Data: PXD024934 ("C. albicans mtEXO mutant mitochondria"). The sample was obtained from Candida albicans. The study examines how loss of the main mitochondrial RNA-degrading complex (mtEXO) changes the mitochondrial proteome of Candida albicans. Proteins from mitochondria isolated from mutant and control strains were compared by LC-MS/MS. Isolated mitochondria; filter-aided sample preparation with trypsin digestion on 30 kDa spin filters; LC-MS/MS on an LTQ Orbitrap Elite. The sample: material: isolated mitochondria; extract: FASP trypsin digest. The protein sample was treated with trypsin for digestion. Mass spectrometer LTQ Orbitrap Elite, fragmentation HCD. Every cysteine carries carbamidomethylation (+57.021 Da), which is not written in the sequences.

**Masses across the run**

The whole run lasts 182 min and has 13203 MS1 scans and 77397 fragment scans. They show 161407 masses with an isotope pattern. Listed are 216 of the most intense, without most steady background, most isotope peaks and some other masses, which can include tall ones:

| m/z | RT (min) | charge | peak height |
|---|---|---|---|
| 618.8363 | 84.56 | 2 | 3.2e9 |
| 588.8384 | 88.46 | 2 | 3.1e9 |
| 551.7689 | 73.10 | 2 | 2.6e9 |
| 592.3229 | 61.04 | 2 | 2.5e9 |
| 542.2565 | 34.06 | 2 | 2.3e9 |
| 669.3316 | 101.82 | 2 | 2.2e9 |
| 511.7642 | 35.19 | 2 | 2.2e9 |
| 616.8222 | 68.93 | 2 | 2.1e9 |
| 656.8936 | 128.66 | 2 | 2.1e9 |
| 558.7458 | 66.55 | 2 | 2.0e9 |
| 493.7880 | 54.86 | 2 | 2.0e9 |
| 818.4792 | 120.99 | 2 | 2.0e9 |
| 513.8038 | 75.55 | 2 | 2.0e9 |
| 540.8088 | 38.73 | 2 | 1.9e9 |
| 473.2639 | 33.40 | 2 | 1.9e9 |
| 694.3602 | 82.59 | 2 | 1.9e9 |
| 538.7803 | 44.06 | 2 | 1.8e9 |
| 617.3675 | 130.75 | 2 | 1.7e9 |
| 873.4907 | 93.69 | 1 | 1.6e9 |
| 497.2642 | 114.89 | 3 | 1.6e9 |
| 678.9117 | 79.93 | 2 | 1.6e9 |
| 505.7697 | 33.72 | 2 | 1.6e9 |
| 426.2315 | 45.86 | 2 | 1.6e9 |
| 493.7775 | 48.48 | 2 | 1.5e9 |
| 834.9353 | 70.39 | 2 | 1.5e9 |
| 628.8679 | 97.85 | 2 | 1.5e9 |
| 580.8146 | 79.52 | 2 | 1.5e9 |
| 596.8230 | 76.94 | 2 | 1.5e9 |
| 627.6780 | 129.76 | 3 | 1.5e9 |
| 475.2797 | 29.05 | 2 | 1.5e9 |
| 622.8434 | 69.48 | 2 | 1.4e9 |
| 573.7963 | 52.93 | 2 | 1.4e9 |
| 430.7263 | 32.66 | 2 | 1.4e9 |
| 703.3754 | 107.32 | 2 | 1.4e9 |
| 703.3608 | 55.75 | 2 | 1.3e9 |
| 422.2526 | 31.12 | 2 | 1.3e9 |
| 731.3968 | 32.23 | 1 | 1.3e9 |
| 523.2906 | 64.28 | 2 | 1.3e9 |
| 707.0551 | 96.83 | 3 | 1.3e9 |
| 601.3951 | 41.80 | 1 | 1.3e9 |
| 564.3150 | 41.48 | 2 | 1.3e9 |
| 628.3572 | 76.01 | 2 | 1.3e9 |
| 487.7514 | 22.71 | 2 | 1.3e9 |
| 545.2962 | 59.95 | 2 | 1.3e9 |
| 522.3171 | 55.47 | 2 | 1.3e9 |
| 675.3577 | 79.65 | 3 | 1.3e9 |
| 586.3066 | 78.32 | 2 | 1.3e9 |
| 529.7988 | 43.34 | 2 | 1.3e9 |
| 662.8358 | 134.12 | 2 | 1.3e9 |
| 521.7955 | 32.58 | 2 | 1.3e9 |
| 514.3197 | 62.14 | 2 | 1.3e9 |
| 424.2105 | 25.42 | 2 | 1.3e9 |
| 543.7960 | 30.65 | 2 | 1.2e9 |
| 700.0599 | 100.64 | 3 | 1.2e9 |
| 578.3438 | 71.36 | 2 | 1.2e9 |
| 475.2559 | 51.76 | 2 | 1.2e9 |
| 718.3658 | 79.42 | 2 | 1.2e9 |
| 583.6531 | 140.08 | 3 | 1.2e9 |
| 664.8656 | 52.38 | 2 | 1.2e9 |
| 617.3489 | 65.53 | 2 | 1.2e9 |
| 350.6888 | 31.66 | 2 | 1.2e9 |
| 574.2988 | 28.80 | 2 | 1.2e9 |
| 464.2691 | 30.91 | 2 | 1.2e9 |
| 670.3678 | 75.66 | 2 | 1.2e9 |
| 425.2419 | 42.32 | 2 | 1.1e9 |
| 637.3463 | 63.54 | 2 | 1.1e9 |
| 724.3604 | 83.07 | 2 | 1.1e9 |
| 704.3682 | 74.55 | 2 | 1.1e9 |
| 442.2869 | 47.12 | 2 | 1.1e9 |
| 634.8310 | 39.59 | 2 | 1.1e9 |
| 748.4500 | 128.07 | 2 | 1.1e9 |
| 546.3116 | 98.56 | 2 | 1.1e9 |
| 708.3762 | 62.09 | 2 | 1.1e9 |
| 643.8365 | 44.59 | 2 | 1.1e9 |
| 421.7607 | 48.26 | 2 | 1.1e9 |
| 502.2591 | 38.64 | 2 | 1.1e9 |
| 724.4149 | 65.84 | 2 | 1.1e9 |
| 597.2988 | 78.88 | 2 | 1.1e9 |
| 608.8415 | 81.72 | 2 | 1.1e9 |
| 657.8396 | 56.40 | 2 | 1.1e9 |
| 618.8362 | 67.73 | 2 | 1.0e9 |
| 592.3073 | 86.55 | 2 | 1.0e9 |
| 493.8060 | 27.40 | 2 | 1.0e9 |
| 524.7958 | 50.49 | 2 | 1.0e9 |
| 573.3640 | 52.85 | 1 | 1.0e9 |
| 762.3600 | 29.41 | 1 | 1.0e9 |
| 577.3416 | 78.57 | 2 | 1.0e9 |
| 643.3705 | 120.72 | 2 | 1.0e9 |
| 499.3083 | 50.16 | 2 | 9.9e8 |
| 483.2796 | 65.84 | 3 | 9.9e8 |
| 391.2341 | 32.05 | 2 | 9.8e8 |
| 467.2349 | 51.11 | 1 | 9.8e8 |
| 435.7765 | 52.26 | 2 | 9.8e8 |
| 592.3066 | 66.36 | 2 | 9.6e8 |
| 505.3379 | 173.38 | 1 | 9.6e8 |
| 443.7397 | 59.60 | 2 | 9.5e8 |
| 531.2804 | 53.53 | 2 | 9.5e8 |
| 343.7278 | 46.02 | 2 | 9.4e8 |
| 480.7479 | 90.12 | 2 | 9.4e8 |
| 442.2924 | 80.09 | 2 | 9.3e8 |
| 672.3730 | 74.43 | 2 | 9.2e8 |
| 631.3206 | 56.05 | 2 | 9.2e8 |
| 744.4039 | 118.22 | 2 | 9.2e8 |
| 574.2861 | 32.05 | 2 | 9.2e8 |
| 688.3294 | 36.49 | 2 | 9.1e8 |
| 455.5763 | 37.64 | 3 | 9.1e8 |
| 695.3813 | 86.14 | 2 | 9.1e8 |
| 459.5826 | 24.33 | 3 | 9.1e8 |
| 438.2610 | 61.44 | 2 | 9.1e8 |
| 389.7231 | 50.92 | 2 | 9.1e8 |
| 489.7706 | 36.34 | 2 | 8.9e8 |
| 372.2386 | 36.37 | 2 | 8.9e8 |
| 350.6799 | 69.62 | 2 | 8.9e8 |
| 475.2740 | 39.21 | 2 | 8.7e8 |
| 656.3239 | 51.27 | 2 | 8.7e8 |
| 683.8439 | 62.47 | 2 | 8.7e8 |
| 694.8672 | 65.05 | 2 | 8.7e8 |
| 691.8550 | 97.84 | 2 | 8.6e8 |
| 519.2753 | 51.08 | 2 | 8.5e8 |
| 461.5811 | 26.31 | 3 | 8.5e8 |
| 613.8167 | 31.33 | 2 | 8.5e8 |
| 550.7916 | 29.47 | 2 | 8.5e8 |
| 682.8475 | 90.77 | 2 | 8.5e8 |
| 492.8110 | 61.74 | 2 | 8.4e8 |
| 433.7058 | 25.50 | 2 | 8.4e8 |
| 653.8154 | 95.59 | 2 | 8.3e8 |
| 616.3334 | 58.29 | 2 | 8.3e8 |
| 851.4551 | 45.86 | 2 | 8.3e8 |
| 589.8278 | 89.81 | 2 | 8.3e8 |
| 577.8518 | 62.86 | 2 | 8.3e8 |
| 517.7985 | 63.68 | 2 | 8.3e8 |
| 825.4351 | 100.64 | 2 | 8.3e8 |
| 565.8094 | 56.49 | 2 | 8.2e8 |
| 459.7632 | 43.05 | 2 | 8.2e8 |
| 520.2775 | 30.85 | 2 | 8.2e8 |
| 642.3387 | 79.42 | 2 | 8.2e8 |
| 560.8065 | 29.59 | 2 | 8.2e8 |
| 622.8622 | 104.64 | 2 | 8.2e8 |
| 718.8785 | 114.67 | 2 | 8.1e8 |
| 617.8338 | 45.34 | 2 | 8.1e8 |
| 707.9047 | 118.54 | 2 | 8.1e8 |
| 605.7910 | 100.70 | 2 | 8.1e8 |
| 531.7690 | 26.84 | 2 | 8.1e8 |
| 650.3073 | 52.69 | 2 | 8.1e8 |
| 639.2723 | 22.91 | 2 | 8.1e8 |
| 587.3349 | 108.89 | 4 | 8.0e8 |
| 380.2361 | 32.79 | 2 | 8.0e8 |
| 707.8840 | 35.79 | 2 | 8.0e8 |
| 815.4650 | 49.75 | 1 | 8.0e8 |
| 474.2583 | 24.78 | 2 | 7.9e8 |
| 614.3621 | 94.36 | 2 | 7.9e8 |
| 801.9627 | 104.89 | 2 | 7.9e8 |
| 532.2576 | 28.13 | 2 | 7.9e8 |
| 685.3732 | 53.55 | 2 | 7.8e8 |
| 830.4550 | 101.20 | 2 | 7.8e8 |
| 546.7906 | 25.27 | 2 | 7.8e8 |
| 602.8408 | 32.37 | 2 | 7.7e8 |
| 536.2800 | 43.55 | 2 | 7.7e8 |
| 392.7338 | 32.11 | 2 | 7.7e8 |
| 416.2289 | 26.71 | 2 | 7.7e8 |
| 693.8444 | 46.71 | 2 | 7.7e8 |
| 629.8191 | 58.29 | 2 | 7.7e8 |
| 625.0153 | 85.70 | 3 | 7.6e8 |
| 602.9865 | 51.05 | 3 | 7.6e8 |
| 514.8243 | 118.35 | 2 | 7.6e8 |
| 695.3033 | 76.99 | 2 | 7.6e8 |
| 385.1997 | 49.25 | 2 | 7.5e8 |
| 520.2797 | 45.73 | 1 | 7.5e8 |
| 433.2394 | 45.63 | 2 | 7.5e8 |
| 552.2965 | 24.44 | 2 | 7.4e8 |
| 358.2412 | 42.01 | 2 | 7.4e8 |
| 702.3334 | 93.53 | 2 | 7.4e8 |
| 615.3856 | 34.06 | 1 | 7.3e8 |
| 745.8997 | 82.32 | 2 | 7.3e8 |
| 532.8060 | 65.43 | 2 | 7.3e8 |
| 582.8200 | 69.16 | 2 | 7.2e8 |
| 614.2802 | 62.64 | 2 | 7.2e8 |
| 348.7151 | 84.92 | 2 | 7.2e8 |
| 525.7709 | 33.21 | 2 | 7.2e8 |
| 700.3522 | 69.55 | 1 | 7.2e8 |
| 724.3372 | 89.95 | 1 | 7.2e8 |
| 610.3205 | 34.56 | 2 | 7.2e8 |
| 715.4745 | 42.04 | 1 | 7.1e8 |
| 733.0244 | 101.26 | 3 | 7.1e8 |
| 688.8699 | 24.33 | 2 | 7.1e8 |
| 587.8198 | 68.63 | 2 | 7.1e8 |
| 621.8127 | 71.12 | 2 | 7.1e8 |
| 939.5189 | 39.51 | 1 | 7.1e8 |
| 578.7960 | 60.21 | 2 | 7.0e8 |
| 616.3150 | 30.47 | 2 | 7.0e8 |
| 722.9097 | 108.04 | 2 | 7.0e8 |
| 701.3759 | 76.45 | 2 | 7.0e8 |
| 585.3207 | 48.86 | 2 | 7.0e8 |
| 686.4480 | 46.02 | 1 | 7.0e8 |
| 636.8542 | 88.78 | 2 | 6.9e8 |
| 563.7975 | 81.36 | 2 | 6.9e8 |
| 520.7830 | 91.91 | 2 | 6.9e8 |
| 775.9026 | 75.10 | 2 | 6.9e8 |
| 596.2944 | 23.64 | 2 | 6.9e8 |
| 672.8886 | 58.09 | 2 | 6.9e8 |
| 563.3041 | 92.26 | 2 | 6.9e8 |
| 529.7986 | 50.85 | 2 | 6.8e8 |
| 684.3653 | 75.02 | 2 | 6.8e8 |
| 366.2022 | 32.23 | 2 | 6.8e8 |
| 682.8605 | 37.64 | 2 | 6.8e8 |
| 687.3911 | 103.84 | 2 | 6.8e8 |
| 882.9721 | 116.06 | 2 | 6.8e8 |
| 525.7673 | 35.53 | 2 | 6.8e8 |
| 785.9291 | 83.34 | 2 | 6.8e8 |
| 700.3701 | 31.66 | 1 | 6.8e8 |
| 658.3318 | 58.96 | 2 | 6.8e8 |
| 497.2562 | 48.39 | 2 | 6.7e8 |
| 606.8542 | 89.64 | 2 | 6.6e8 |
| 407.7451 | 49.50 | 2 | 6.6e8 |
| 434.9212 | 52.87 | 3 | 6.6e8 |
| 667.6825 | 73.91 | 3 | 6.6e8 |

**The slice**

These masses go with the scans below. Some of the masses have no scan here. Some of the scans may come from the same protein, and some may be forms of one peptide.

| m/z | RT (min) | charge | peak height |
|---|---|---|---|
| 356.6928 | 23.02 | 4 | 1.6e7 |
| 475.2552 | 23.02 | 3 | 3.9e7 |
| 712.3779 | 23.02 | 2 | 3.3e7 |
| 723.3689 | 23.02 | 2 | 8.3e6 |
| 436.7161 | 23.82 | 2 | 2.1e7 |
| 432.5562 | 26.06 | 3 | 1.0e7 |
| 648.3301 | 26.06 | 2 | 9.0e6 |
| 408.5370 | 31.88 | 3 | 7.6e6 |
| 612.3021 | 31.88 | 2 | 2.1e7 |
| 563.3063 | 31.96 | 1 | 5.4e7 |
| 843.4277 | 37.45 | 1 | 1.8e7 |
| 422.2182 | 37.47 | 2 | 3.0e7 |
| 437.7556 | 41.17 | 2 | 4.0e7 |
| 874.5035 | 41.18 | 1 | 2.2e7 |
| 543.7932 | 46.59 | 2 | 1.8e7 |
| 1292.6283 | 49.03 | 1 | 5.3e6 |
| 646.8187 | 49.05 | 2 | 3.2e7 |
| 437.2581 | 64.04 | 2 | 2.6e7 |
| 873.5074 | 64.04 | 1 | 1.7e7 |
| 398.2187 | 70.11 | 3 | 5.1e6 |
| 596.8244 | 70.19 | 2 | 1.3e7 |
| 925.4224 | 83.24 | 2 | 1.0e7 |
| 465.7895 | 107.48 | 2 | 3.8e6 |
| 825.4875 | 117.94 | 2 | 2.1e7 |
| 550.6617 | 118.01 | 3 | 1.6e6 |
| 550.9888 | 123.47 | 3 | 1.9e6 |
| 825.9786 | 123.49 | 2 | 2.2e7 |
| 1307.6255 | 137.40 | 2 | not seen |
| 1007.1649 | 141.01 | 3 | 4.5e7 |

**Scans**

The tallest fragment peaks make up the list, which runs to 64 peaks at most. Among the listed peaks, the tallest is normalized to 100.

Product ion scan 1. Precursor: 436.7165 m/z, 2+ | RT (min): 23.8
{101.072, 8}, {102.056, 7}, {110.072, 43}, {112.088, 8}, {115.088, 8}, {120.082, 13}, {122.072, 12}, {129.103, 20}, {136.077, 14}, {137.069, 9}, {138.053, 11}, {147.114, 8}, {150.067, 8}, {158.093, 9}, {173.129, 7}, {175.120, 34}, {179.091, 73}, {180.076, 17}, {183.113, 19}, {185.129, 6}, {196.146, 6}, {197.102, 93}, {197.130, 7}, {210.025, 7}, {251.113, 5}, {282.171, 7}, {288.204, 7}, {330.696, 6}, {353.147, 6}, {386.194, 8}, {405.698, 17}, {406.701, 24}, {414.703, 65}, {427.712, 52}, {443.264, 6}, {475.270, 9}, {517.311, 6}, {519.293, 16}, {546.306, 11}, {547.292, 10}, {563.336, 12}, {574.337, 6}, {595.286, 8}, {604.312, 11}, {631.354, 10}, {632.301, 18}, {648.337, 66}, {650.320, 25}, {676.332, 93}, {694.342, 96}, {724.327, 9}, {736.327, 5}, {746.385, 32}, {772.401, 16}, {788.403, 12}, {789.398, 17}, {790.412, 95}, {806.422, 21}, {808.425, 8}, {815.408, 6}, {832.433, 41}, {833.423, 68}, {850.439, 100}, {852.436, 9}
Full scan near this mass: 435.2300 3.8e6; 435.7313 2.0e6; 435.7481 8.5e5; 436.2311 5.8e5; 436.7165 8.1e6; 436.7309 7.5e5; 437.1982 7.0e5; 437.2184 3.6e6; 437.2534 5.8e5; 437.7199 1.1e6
Best candidate: unidentified

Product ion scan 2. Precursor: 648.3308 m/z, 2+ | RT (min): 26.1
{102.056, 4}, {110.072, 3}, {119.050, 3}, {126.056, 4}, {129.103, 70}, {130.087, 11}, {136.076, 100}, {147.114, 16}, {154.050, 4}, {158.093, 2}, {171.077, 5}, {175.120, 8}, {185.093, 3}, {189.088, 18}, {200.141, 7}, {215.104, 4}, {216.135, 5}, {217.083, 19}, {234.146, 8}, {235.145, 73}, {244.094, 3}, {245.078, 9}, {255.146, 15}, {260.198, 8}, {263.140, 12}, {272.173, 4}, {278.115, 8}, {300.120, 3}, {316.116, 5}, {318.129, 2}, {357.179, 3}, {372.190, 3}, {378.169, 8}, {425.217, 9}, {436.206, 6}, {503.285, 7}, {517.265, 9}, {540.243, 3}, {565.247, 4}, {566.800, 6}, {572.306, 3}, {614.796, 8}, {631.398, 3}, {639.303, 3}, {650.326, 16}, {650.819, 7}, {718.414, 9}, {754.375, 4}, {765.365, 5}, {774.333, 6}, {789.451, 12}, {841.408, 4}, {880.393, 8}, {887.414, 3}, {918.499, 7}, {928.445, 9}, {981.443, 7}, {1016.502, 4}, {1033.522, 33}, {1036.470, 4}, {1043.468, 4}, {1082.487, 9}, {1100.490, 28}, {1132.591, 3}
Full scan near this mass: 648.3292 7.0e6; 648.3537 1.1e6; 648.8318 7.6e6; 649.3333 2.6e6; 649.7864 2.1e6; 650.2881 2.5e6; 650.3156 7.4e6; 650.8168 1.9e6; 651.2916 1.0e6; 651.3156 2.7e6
Best candidate: YVDEASKNELK
Est. probability: 99%
From: Small ribosomal subunit protein uS9 (RPS16A, A0A1D8PCW6)
Marked peaks: imm E = 102.056, y(1)-H2O = 129.103, y(1)-NH3 = 130.087, imm Y = 136.076, y(1) = 147.114, internal VD = 215.104, internal SK = 216.135, internal DE-CO = 217.083, a(2) = 235.145, internal NE = 244.094, internal DE = 245.078, y(2) = 260.198, b(2) = 263.140, internal DEA = 316.116, internal NEL = 357.179, internal KNE = 372.190, b(3) = 378.169, y(4) = 503.285, y(9)(2+) = 517.265, y(10)(2+) = 566.800, y(6) = 718.414, y(7) = 789.451, y(8) = 918.499, y(9)-NH3 = 1016.502, y(9) = 1033.522, b(9) = 1036.470, y(10) = 1132.591

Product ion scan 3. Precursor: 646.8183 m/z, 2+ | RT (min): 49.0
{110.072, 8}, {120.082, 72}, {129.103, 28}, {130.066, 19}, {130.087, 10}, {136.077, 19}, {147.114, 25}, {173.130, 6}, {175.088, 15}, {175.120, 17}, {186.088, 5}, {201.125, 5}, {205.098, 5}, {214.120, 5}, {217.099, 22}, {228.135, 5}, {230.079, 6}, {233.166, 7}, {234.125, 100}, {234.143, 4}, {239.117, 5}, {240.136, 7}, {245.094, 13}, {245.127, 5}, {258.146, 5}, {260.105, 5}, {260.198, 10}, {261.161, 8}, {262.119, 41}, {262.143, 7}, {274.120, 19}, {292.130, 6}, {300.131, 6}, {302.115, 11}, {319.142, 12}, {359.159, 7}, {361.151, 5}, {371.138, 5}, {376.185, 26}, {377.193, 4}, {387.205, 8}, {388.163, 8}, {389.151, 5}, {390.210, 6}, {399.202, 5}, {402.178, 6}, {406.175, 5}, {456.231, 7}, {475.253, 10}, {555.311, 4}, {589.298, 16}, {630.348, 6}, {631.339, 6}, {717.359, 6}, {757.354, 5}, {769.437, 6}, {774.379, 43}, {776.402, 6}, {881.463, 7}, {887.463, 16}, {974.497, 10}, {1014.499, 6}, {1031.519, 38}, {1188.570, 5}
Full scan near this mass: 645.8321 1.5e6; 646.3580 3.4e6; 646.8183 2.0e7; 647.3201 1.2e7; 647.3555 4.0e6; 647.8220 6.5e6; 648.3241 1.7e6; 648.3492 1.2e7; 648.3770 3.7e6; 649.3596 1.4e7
Best candidate: NFGSLGQNVNDK
Est. probability: 99%
From: Uncharacterized protein (CAALFM_C306540CA, A0A1D8PKK7)
Marked peaks: imm F = 120.082, y(1)-H2O = 129.103, y(1)-NH3 = 130.087, y(1) = 147.114, internal SL-CO = 173.130, internal GQ = 186.088, internal SL = 201.125, internal FG = 205.098, internal NV = 214.120, internal ND = 230.079, a(2) = 234.125, internal GSL-H2O = 240.136, b(2)-NH3 = 245.094, internal GSL = 258.146, b(2) = 262.119, y(2) = 262.143, internal FGS-H2O = 274.120, internal FGS = 292.130, internal GQN = 300.131, b(3)-NH3 = 302.115, b(3) = 319.142, y(3)-NH3 = 359.159, y(3) = 376.185, b(4)-H2O = 388.163, b(4)-NH3 = 389.151, internal GQNV = 399.202, b(4) = 406.175, y(4) = 475.253, y(5) = 589.298, y(6) = 717.359, y(7)-NH3 = 757.354, y(7) = 774.379, y(8) = 887.463, y(9) = 974.497, y(10)-NH3 = 1014.499, y(10) = 1031.519

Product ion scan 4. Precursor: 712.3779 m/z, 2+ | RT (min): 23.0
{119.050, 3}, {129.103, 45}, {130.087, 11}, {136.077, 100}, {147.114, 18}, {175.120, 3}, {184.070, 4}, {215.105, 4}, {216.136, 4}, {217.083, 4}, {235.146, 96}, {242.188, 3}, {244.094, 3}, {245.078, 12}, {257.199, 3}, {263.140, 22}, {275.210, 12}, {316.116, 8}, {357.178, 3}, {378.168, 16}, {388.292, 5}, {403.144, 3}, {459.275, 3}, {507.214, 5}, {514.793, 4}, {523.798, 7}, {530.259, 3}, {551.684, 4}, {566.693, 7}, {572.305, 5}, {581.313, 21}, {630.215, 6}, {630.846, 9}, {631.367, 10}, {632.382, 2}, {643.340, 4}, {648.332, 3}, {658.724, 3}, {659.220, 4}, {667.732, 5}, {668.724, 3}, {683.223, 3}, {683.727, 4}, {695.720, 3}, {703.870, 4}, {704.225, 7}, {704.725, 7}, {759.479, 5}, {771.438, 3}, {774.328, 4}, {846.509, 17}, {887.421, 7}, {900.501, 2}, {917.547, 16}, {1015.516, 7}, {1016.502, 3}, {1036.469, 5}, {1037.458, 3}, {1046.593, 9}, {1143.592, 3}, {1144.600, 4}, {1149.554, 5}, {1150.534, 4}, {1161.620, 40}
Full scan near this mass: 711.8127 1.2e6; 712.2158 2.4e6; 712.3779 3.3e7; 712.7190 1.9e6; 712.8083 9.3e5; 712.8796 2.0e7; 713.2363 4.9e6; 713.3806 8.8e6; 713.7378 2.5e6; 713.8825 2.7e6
Compared with scan 2, the neutral mass is about 128.09 Da heavier. Shared peaks include that scan's b(2), b(3), b(9) and y(1). Moved by the same mass: scan 2's y(2) to 388.292 (y(3) here), y(6) to 846.509 (y(7) here), y(7) to 917.547 (y(8) here), y(8) to 1046.593 (y(9) here), y(9) to 1161.620 (y(10) here).
Best candidate: YVDEASKNELKK
Est. probability: 99%
From: Small ribosomal subunit protein uS9 (RPS16A, A0A1D8PCW6)
Marked peaks: y(1)-H2O = 129.103, y(1)-NH3 = 130.087, imm Y = 136.077, y(1) = 147.114, internal VD = 215.105, internal SK = 216.136, internal DE-CO = 217.083, a(2) = 235.146, internal LK = 242.188, internal NE = 244.094, internal DE = 245.078, y(2)-H2O = 257.199, b(2) = 263.140, y(2) = 275.210, internal DEA = 316.116, internal NEL = 357.178, b(3) = 378.168, y(3) = 388.292, y(8)(2+) = 459.275, b(4) = 507.214, y(9)-H2O(2+) = 514.793, y(9)(2+) = 523.798, y(10)-H2O(2+) = 572.305, y(10)(2+) = 581.313, y(11)(2+) = 630.846, precursor-NH3(2+) = 703.870, y(6) = 759.479, y(7) = 846.509, y(8) = 917.547, b(9) = 1036.469, y(9) = 1046.593, y(10)-NH3 = 1144.600, b(10) = 1149.554, y(10) = 1161.620

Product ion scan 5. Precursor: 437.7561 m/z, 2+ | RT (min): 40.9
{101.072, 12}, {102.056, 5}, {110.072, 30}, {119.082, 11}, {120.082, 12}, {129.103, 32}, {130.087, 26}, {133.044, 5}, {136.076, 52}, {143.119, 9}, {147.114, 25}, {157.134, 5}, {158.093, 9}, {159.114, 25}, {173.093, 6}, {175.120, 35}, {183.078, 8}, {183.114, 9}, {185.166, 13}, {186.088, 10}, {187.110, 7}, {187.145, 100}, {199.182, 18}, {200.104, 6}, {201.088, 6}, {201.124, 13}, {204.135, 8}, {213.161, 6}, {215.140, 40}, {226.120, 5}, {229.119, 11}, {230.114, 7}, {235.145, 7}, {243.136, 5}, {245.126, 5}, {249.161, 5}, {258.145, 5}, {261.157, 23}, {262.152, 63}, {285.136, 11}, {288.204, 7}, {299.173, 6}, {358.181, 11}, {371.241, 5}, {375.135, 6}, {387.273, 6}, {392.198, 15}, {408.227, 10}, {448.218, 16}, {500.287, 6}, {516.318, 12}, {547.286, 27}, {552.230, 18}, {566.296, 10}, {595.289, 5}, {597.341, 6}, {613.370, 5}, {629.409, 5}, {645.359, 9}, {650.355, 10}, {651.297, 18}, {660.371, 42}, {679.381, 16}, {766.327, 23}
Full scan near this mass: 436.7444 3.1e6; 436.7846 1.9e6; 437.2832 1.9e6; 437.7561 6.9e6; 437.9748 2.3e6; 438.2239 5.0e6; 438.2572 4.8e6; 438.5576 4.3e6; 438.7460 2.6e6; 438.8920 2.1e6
Best candidate: TLLVADSR
Est. probability: 99%
From: Small ribosomal subunit protein uS9 (RPS16A, A0A1D8PCW6)
Marked peaks: y(1)-NH3 = 158.093, y(1) = 175.120, a(2) = 187.145, b(2) = 215.140, y(2)-NH3 = 245.126, y(2) = 262.152, y(4) = 448.218, y(5) = 547.286, y(6) = 660.371

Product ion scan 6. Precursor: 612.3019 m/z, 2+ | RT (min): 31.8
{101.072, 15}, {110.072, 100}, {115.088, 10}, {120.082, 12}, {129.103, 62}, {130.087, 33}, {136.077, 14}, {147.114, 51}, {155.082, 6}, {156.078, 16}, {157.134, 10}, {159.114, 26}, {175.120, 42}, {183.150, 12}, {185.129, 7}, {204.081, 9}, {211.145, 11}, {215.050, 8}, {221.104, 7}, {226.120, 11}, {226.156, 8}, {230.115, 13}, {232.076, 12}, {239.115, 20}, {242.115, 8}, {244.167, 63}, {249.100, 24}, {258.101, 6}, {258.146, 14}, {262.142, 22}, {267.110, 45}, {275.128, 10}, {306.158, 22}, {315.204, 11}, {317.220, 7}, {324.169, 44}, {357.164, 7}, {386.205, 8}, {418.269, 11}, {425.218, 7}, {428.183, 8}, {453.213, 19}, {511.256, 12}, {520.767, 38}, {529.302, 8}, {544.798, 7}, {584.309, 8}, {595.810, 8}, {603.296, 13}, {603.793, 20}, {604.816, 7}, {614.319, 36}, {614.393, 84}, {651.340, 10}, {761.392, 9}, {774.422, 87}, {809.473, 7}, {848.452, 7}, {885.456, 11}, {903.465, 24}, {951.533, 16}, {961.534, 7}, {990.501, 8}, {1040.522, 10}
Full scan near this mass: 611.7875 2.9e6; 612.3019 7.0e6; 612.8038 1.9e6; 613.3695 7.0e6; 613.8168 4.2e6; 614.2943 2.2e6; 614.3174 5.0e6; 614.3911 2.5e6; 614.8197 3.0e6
Best candidate: QDSNKFELDK
Est. probability: 90%
From: Uncharacterized protein (CAALFM_C306540CA, A0A1D8PKK7)
Marked peaks: a(1) = 101.072, imm F = 120.082, y(1)-H2O = 129.103, y(1)-NH3 = 130.087, y(1) = 147.114, y(2) = 262.142, precursor-H2O(2+) = 603.296, precursor-NH3(2+) = 603.793, y(5) = 651.340

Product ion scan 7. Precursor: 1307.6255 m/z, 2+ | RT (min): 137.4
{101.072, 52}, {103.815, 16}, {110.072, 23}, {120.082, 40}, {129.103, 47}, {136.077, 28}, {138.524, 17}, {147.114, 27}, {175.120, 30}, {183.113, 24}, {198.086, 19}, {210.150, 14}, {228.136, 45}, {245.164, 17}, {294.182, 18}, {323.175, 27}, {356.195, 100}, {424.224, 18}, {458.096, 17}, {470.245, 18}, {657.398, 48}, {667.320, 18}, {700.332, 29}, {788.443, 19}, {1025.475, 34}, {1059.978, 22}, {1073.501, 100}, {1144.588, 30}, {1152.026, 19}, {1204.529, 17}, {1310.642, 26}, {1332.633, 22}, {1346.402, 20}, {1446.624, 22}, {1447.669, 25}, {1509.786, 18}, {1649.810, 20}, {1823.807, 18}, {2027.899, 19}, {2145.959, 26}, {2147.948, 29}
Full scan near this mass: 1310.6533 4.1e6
Best candidate: LNQLPPQFTNEQEFLDFENYK
Est. probability: 80%
From: Uncharacterized protein (CAALFM_C306540CA, A0A1D8PKK7), if the peptide is right
Marked peaks: imm Q = 101.072, imm F = 120.082, y(1)-H2O = 129.103, imm Y = 136.077, y(1) = 147.114, b(2) = 228.136, internal PPQ = 323.175, b(3) = 356.195, y(3) = 424.224, internal PPQF = 470.245, y(5) = 700.332, y(17)(2+) = 1073.501, y(10) = 1332.633, y(14) = 1823.807, y(17) = 2145.959

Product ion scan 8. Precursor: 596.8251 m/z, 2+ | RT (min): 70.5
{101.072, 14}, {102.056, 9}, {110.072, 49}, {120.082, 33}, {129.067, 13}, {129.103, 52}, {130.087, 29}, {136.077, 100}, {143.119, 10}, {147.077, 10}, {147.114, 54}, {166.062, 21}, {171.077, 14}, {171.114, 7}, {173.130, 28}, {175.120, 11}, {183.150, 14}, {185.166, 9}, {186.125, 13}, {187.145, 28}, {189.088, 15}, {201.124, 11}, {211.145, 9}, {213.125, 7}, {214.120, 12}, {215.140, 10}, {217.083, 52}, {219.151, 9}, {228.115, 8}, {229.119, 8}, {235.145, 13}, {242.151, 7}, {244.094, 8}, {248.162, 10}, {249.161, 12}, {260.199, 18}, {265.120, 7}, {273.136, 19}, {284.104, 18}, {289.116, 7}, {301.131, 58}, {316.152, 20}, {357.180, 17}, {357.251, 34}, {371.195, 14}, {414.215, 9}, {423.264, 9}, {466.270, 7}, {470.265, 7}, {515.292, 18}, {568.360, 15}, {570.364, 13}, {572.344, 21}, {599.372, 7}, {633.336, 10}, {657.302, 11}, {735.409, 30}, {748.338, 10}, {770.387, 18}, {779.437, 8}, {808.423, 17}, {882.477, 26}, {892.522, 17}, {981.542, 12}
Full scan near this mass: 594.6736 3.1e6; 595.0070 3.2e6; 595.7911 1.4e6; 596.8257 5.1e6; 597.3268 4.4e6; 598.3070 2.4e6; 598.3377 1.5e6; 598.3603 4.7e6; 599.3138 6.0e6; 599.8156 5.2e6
Best candidate: YHLDQLYIK
Est. probability: 99%
From: Uncharacterized protein (CAALFM_C306540CA, A0A1D8PKK7)
Marked peaks: imm Q = 101.072, imm H = 110.072, y(1)-H2O = 129.103, y(1)-NH3 = 130.087, imm Y = 136.077, y(1) = 147.114, y(2) = 260.199, a(2) = 273.136, b(2) = 301.131, internal LDQ = 357.180, b(3) = 414.215, y(3) = 423.264, internal LDQL = 470.265, y(8)(2+) = 515.292, b(5) = 657.302, b(6) = 770.387, y(6) = 779.437, y(7) = 892.522

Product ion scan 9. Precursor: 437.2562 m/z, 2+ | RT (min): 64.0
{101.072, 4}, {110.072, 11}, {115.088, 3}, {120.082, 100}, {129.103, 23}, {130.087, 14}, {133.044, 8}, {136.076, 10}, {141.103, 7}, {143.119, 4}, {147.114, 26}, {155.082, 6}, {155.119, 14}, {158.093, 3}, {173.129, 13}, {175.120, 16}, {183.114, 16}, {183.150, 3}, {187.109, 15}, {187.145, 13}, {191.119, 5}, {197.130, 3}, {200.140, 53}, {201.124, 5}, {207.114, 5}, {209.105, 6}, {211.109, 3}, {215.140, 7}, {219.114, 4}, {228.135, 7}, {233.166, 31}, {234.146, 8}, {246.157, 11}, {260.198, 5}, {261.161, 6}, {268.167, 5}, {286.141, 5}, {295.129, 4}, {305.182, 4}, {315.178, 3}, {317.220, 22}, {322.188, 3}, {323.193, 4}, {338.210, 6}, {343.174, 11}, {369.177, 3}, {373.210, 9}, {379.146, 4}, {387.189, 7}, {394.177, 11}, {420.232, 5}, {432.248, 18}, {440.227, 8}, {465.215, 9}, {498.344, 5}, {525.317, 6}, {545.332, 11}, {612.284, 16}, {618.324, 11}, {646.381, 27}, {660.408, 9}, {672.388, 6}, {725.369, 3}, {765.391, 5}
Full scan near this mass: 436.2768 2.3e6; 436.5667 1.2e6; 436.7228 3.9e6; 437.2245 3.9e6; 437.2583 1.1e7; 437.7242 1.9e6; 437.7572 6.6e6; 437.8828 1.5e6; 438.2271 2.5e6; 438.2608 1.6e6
Best candidate: NLTIDGLK
Est. probability: 99%
From: Uncharacterized protein (CAALFM_C306540CA, A0A1D8PKK7)
Marked peaks: y(1)-H2O = 129.103, y(1)-NH3 = 130.087, y(1) = 147.114, a(2) = 200.140, b(2)-NH3 = 211.109, b(2) = 228.135, y(2) = 260.198, internal IDG = 286.141, y(6)-NH3(2+) = 315.178, y(3) = 317.220, internal TIDG = 387.189, y(4) = 432.248, y(5) = 545.332, y(6) = 646.381
Likely also present: FLFACSK/2 at m/z 436.72, with y(2) = 234.146, b(2) = 261.161, y(3) = 394.177, y(4) = 465.215, y(5) = 612.284, y(6) = 725.369

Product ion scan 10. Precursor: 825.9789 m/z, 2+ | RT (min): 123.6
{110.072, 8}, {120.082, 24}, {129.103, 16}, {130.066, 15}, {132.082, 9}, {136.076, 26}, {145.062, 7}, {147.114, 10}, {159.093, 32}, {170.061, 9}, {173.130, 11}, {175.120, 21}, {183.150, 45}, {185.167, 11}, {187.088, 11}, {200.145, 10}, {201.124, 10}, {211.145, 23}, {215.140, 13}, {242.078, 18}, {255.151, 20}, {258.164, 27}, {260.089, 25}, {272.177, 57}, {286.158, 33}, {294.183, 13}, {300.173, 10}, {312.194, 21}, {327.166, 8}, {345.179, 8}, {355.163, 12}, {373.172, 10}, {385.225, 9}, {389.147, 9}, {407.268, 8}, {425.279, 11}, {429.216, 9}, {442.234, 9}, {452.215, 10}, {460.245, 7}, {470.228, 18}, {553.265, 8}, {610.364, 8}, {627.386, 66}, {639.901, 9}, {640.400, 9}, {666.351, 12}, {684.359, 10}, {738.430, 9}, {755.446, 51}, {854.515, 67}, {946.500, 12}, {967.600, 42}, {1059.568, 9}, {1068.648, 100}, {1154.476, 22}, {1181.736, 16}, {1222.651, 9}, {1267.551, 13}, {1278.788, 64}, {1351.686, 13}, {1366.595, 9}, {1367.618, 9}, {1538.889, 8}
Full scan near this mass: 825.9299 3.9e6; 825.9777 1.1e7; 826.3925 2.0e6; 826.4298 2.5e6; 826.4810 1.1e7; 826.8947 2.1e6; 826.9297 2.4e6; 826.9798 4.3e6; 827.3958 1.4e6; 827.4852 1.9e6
Best candidate: IN[Deamidated]GSPITLVQPEILR
Est. probability: 98%
From: Small ribosomal subunit protein uS9 (RPS16A, A0A1D8PCW6)
Marked peaks: internal GS = 145.062, y(1) = 175.120, internal PI-CO = 183.150, a(2) = 201.124, internal PI = 211.145, internal IT = 215.140, internal N[Deamidated]GS-H2O = 242.078, internal N[Deamidated]GS = 260.089, internal PIT-H2O = 294.183, internal PIT = 312.194, a(4) = 345.179, b(4)-H2O = 355.163, b(4) = 373.172, internal PITL = 425.279, a(5) = 442.234, b(5)-H2O = 452.215, b(5) = 470.228, y(5)-NH3 = 610.364, y(5) = 627.386, y(11)(2+) = 639.901, y(11)(2+)+i = 640.400, b(7)-H2O = 666.351, b(7) = 684.359, y(6) = 755.446, y(7) = 854.515, y(8) = 967.600, y(9) = 1068.648, y(10) = 1181.736, y(11) = 1278.788

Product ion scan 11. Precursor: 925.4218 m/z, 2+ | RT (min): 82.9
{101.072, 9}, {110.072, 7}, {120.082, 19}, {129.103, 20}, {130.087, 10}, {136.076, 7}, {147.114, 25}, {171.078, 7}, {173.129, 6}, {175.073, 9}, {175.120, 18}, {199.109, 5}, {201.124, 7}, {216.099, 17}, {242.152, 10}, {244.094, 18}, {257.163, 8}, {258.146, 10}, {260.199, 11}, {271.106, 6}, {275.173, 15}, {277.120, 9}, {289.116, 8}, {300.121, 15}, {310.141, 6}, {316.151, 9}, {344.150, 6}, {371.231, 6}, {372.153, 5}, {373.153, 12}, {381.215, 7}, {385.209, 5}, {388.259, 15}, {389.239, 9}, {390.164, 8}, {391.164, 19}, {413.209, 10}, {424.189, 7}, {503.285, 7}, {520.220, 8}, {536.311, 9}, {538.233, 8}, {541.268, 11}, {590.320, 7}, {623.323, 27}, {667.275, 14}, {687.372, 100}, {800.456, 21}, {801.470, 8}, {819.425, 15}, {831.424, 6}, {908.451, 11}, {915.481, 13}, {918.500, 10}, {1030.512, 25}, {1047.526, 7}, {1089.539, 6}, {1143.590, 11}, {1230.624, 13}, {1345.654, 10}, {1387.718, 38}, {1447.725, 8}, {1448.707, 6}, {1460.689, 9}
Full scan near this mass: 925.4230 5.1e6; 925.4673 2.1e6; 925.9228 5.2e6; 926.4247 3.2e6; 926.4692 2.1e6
Best candidate: SSNTDDSLDDLPSDLQK
Est. probability: 99%
From: Uncharacterized protein (CAALFM_C306540CA, A0A1D8PKK7)
Marked peaks: imm Q = 101.072, y(1)-H2O = 129.103, y(1)-NH3 = 130.087, y(1) = 147.114, internal SL-CO = 173.129, b(2) = 175.073, internal SL = 201.124, internal NT = 216.099, internal LQ = 242.152, y(2)-H2O = 257.163, y(2)-NH3 = 258.146, b(3)-H2O = 271.106, y(2) = 275.173, b(3) = 289.116, internal PSD = 300.121, internal DSL = 316.151, internal LDD = 344.150, y(3)-NH3 = 371.231, b(4)-H2O = 372.153, y(3) = 388.259, b(4) = 390.164, y(4) = 503.285, internal PSDLQ = 541.268, y(5) = 590.320, y(6) = 687.372, y(7) = 800.456, y(8) = 915.481, y(9) = 1030.512, y(10) = 1143.590, y(11) = 1230.624, y(12) = 1345.654, y(13) = 1460.689

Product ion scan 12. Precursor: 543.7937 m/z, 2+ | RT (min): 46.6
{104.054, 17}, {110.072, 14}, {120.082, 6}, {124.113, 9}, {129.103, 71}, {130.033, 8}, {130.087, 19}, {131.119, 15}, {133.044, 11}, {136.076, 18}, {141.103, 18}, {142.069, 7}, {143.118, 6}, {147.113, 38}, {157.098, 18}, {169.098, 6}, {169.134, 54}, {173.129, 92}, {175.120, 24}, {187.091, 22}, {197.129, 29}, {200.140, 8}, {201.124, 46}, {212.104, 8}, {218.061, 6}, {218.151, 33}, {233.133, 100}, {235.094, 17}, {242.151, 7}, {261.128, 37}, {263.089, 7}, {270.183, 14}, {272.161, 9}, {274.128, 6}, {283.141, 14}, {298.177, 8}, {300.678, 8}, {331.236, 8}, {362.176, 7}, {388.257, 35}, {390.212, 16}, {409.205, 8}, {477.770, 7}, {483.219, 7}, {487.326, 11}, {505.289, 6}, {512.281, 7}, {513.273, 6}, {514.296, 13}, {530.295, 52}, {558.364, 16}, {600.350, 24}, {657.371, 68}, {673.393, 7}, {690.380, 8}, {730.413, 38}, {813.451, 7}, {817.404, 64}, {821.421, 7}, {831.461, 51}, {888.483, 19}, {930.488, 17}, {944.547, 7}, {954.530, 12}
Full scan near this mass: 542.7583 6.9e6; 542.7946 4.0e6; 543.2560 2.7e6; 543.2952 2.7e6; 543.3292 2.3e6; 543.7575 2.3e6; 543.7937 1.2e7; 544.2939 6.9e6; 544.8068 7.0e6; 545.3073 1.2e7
Best candidate: GVICGPISQR
Est. probability: 99%
From: Uncharacterized protein (CAALFM_C209050CA, A0A1D8PI97)
Marked peaks: a(2) = 129.103, imm C(cam) = 133.044, b(2) = 157.098, y(1) = 175.120, b(3) = 270.183, internal PIS = 298.177, y(5)(2+) = 300.678, y(3) = 390.212, y(7)(2+) = 409.205, y(5) = 600.350, y(6) = 657.371, y(7) = 817.404, y(8) = 930.488

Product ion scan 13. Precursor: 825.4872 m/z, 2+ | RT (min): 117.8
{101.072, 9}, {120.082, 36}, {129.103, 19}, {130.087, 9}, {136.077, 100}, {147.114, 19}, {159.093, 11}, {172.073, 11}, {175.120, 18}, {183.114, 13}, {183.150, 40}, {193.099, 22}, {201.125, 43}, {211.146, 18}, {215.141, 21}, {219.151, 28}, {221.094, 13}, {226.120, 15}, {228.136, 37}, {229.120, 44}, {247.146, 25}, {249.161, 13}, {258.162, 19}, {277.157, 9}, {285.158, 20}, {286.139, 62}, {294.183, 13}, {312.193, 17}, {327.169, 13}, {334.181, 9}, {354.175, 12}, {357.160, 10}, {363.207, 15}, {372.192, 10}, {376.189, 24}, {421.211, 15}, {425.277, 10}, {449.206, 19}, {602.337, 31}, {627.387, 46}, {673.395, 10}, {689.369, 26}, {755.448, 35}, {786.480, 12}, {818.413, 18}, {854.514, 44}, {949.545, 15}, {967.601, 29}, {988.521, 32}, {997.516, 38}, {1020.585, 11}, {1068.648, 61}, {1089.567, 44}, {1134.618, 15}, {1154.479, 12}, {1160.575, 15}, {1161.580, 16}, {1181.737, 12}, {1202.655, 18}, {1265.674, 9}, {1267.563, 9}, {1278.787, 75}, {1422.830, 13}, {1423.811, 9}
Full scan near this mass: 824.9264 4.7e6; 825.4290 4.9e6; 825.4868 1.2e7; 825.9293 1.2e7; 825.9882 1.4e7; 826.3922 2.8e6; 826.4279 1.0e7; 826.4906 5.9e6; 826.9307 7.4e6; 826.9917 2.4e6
Against scan 10, the neutral mass is about 0.98 Da lighter. Recurring here: that scan's y(1), y(5), y(6), y(7), y(8), y(9), y(10) and y(11). Moved by the same mass: scan 10's b(4) to 372.192.
Best candidate: INGSPITLVQPEILR
Est. probability: 99%
From: Small ribosomal subunit protein uS9 (RPS16A, A0A1D8PCW6)
Marked peaks: imm Q = 101.072, y(1) = 175.120, b(2) = 228.136, b(3) = 285.158, internal PIT-H2O = 294.183, internal PIT = 312.193, b(4) = 372.192, internal PITL = 425.277, y(5) = 627.387, y(6) = 755.448, y(7) = 854.514, y(8) = 967.601, y(9) = 1068.648, y(10) = 1181.737, y(11) = 1278.787, y(13) = 1422.830
Likely also present: DLGYLTGLESPQMVK/2 at m/z 825.93, with y(1) = 147.114, b(2) = 229.120, b(4) = 449.206, y(5) = 602.337, y(6) = 689.369, y(7) = 818.413, y(9) = 988.521, y(10) = 1089.567, y(11) = 1202.655

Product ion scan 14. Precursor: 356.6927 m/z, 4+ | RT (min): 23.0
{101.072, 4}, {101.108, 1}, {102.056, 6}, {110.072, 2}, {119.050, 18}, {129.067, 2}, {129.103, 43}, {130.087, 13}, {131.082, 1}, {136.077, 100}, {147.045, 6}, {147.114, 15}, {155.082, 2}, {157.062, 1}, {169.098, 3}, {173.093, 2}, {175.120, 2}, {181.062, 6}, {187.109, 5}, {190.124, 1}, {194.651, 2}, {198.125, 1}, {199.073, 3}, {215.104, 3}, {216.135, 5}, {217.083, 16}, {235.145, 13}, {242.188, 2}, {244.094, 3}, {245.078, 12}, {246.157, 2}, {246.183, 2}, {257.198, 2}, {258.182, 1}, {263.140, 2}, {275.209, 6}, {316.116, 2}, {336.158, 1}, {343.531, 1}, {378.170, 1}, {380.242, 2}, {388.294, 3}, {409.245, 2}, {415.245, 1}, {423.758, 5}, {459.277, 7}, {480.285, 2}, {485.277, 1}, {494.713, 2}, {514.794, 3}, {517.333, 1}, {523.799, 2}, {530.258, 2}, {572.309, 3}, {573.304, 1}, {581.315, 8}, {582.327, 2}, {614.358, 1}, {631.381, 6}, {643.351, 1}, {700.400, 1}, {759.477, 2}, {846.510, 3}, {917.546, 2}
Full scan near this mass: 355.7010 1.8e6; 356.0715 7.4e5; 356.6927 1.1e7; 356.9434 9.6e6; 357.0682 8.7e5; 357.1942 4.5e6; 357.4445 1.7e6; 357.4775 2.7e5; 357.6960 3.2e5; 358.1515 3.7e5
The same neutral mass as scan 4, in a different charge state and at about the same time. Shared peaks include scan 4's y(2), y(3), y(6), y(7), y(8), y(8)(2+), y(9)(2+) and y(10)(2+).
Best candidate: YVDEASKNELKK
Est. probability: 99%
From: Small ribosomal subunit protein uS9 (RPS16A, A0A1D8PCW6)
Marked peaks: imm K = 101.108, imm E = 102.056, y(1)-H2O = 129.103, y(1)-NH3 = 130.087, imm Y = 136.077, y(1) = 147.114, internal VD-CO = 187.109, y(3)(2+) = 194.651, internal SK-H2O = 198.125, internal VD = 215.104, internal SK = 216.135, internal DE-CO = 217.083, a(2) = 235.145, internal LK = 242.188, internal NE = 244.094, internal DE = 245.078, y(2)-H2O = 257.198, y(2)-NH3 = 258.182, b(2) = 263.140, y(2) = 275.209, internal DEA = 316.116, b(3) = 378.170, y(6)(2+) = 380.242, y(3) = 388.294, y(7)-NH3(2+) = 415.245, y(7)(2+) = 423.758, y(8)(2+) = 459.277, internal KNEL = 485.277, y(9)-H2O(2+) = 514.794, y(4) = 517.333, y(9)(2+) = 523.799, y(10)-H2O(2+) = 572.309, y(10)(2+) = 581.315, y(5)-NH3 = 614.358, y(5) = 631.381, y(6) = 759.477, y(7) = 846.510, y(8) = 917.546

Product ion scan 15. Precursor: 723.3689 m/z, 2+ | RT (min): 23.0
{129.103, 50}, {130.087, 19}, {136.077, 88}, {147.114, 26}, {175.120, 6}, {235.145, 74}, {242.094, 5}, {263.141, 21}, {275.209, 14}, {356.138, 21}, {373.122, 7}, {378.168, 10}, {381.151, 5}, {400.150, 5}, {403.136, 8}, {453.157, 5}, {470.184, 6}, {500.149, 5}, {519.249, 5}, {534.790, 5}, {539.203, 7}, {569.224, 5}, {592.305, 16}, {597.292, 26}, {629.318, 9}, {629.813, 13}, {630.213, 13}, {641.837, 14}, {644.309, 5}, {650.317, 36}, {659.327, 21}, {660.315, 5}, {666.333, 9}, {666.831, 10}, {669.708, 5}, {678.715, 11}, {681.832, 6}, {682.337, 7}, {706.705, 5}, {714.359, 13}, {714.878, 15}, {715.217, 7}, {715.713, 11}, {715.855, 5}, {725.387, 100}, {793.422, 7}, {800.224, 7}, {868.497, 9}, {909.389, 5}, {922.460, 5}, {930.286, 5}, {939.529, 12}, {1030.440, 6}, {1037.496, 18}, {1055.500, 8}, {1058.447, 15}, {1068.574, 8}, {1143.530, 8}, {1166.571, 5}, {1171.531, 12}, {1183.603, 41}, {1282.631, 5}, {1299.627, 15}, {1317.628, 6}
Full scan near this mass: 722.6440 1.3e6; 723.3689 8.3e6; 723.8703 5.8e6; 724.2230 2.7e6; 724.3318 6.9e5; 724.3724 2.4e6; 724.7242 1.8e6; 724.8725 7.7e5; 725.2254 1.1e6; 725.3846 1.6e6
Against scan 14, the neutral mass is about 21.98 Da heavier. Recurring here: that scan's b(2), b(3), y(1) and y(2). Moved by the same mass, divided by the ion's charge: that scan's y(7) to 868.497, y(8) to 939.529, y(9)(2+) to 534.790, y(10)(2+) to 592.305.
Best candidate: YVDEASKNELKK plus a sodium ion in place of a proton (+21.982 Da), site not determined
Est. probability: 90%
From: Small ribosomal subunit protein uS9 (RPS16A, A0A1D8PCW6)
Marked peaks: y(1)-H2O = 129.103, y(1)-NH3 = 130.087, imm Y = 136.077, y(1) = 147.114, a(2) = 235.145, b(2) = 263.141, y(2) = 275.209, b(3) = 378.168, y(9)(2+) = 534.790, y(10)(2+) = 592.305, y(11)(2+) = 641.837, b(11)(2+) = 650.317, precursor-H2O(2+) = 714.359, y(7) = 868.497, y(8) = 939.529, b(9) = 1058.447, y(9) = 1068.574, a(10) = 1143.530, y(10)-NH3 = 1166.571, b(10) = 1171.531, y(10) = 1183.603, b(11) = 1299.627

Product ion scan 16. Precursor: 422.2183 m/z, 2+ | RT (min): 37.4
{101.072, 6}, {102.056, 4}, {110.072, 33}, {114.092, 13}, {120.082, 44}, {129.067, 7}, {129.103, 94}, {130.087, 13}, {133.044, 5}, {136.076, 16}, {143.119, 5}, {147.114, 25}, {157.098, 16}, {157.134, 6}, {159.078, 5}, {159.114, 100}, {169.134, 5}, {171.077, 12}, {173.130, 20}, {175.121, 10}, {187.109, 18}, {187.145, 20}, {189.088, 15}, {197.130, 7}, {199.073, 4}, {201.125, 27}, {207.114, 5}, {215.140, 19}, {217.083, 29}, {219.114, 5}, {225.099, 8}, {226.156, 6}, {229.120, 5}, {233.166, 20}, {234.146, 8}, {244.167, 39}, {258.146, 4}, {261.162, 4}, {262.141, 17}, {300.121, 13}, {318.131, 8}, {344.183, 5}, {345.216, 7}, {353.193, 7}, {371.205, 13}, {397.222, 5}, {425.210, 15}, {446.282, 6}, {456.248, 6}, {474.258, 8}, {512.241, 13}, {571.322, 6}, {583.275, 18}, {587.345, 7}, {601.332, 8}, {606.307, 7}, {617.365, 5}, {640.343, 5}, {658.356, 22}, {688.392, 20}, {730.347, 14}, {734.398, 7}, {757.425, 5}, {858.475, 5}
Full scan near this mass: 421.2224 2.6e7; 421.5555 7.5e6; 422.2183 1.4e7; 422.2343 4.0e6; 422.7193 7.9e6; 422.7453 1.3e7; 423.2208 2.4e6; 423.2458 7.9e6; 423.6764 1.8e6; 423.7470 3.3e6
Best candidate: IFASYDK
Est. probability: 99%
From: Small ribosomal subunit protein uS9 (RPS16A, A0A1D8PCW6)
Marked peaks: imm F = 120.082, y(1)-H2O = 129.103, y(1)-NH3 = 130.087, imm Y = 136.076, y(1) = 147.114, a(2) = 233.166, b(2) = 261.162, y(2) = 262.141, y(3) = 425.210, y(4) = 512.241, y(5) = 583.275, y(6) = 730.347
Likely also present: SVTDTVSSLHSK/3 at m/z 420.89, with b(2) = 187.109, y(2) = 234.146, y(3) = 371.205, y(5) = 571.322, y(6) = 658.356, y(7) = 757.425, y(8) = 858.475

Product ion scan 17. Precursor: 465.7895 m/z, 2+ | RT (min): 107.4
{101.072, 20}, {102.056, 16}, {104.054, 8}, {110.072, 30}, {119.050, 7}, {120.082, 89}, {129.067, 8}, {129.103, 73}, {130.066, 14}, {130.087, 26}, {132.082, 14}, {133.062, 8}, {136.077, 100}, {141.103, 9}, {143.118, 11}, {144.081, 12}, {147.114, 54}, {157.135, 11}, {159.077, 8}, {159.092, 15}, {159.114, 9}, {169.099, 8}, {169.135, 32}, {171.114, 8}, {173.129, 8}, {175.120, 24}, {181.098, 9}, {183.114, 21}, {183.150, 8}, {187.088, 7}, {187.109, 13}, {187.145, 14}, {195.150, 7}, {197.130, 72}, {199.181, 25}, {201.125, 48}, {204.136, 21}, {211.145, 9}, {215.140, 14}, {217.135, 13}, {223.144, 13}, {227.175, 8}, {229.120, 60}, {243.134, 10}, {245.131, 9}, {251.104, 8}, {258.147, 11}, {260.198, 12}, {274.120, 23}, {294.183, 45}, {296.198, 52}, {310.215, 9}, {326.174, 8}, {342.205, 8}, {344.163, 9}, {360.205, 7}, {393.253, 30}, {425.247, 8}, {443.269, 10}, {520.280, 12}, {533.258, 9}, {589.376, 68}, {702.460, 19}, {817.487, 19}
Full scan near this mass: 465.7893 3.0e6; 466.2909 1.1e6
Best candidate: IDIPVVFK
Est. probability: 99%
From: Uncharacterized protein (CAALFM_C209050CA, A0A1D8PI97)
Marked peaks: imm F = 120.082, y(1)-H2O = 129.103, y(1)-NH3 = 130.087, y(1) = 147.114, a(2) = 201.125, b(2) = 229.120, y(2) = 294.183, internal PVV = 296.198, internal IPV = 310.215, internal DIP = 326.174, b(3) = 342.205, y(3) = 393.253, internal PVVF = 443.269, y(5) = 589.376, y(6) = 702.460, y(7) = 817.487

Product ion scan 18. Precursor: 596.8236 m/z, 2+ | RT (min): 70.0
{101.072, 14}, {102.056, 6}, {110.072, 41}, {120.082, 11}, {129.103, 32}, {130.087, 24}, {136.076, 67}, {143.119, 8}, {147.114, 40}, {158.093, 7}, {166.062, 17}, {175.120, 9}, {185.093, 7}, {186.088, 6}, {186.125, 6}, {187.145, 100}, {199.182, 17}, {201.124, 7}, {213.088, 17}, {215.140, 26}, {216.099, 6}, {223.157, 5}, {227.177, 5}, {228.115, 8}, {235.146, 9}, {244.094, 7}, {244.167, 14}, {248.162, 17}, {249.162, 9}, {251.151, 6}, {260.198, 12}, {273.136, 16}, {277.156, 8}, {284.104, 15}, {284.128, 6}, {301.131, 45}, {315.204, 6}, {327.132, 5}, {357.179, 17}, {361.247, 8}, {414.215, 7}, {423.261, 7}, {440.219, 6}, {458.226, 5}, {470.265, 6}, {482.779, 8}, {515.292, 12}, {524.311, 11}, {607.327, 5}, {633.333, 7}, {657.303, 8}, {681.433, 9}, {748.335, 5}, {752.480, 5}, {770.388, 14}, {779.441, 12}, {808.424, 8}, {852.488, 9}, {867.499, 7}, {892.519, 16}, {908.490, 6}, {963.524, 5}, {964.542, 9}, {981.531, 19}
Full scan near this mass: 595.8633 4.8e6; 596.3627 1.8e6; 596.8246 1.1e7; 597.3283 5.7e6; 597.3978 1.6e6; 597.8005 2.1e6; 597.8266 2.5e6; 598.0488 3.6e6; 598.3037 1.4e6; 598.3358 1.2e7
Same precursor as scan 8. Recurring here: scan 8's b(5), b(6), y(1), y(2), y(3), y(6), y(7) and y(8)(2+).
Best candidate: YHLDQLYIK
Est. probability: 99%
From: Uncharacterized protein (CAALFM_C306540CA, A0A1D8PKK7)
Marked peaks: imm Q = 101.072, imm H = 110.072, y(1)-H2O = 129.103, y(1)-NH3 = 130.087, imm Y = 136.076, y(1) = 147.114, y(2) = 260.198, a(2) = 273.136, b(2) = 301.131, internal LDQ = 357.179, b(3) = 414.215, y(3) = 423.261, b(7)-H2O(2+) = 458.226, internal LDQL = 470.265, y(8)(2+) = 515.292, b(5) = 657.303, b(6) = 770.388, y(6) = 779.441, y(7) = 892.519

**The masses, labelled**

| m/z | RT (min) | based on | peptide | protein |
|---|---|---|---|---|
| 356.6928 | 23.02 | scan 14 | YVDEASKNELKK | RPS16A |
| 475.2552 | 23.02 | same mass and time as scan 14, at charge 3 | YVDEASKNELKK | RPS16A |
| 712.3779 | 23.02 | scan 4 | YVDEASKNELKK | RPS16A |
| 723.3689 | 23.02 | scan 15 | YVDEASKNELKK with a sodium ion in place of a proton (+21.982 Da); the site is not settled | RPS16A |
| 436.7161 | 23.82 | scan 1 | unknown | - |
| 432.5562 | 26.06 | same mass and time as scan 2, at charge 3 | YVDEASKNELK | RPS16A |
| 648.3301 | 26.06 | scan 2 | YVDEASKNELK | RPS16A |
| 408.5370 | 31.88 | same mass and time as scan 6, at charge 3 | QDSNKFELDK | Uncharacterized protein (A0A1D8PKK7) |
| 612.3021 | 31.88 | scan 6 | QDSNKFELDK | Uncharacterized protein (A0A1D8PKK7) |
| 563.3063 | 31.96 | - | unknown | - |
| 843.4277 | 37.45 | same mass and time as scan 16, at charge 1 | IFASYDK | RPS16A |
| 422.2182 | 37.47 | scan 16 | IFASYDK | RPS16A |
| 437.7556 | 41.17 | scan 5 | TLLVADSR | RPS16A |
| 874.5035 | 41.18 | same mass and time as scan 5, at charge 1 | TLLVADSR | RPS16A |
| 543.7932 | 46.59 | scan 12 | GVICGPISQR | Uncharacterized protein (A0A1D8PI97) |
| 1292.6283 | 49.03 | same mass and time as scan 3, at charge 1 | NFGSLGQNVNDK | Uncharacterized protein (A0A1D8PKK7) |
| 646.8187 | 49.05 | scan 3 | NFGSLGQNVNDK | Uncharacterized protein (A0A1D8PKK7) |
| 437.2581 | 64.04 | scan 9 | NLTIDGLK | Uncharacterized protein (A0A1D8PKK7) |
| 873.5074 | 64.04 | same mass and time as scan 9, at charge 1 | NLTIDGLK | Uncharacterized protein (A0A1D8PKK7) |
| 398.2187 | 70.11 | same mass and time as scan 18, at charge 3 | YHLDQLYIK | Uncharacterized protein (A0A1D8PKK7) |
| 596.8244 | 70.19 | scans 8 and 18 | YHLDQLYIK | Uncharacterized protein (A0A1D8PKK7) |
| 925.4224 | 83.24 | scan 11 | SSNTDDSLDDLPSDLQK | Uncharacterized protein (A0A1D8PKK7) |
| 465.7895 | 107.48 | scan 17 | IDIPVVFK | Uncharacterized protein (A0A1D8PI97) |
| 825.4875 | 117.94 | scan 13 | INGSPITLVQPEILR | RPS16A |
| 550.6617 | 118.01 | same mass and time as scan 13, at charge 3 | INGSPITLVQPEILR | RPS16A |
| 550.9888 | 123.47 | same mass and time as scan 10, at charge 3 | IN[Deamidated]GSPITLVQPEILR | RPS16A |
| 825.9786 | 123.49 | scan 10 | IN[Deamidated]GSPITLVQPEILR | RPS16A |
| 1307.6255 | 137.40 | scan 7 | LNQLPPQFTNEQEFLDFENYK (uncertain) | Uncharacterized protein (A0A1D8PKK7), if the peptide is right |
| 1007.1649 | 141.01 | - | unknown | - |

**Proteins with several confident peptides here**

- Scans 2, 4, 5, 10, 13, 14, 15 and 16: 5 peptides of Small ribosomal subunit protein uS9 (RPS16A, A0A1D8PCW6). These scans cover residues 30-44 and 95-121 of its 142 residues.
- Scans 3, 6, 8, 9, 11 and 18: 5 peptides of Uncharacterized protein (CAALFM_C306540CA, A0A1D8PKK7). These scans cover residues 63-79, 87-96, 192-199 and 217-237 of its 255 residues. Scan 7 may belong here too.
- Scans 12 and 17: 2 peptides of Uncharacterized protein (CAALFM_C209050CA, A0A1D8PI97). These scans cover residues 32-41 and 151-158 of its 511 residues.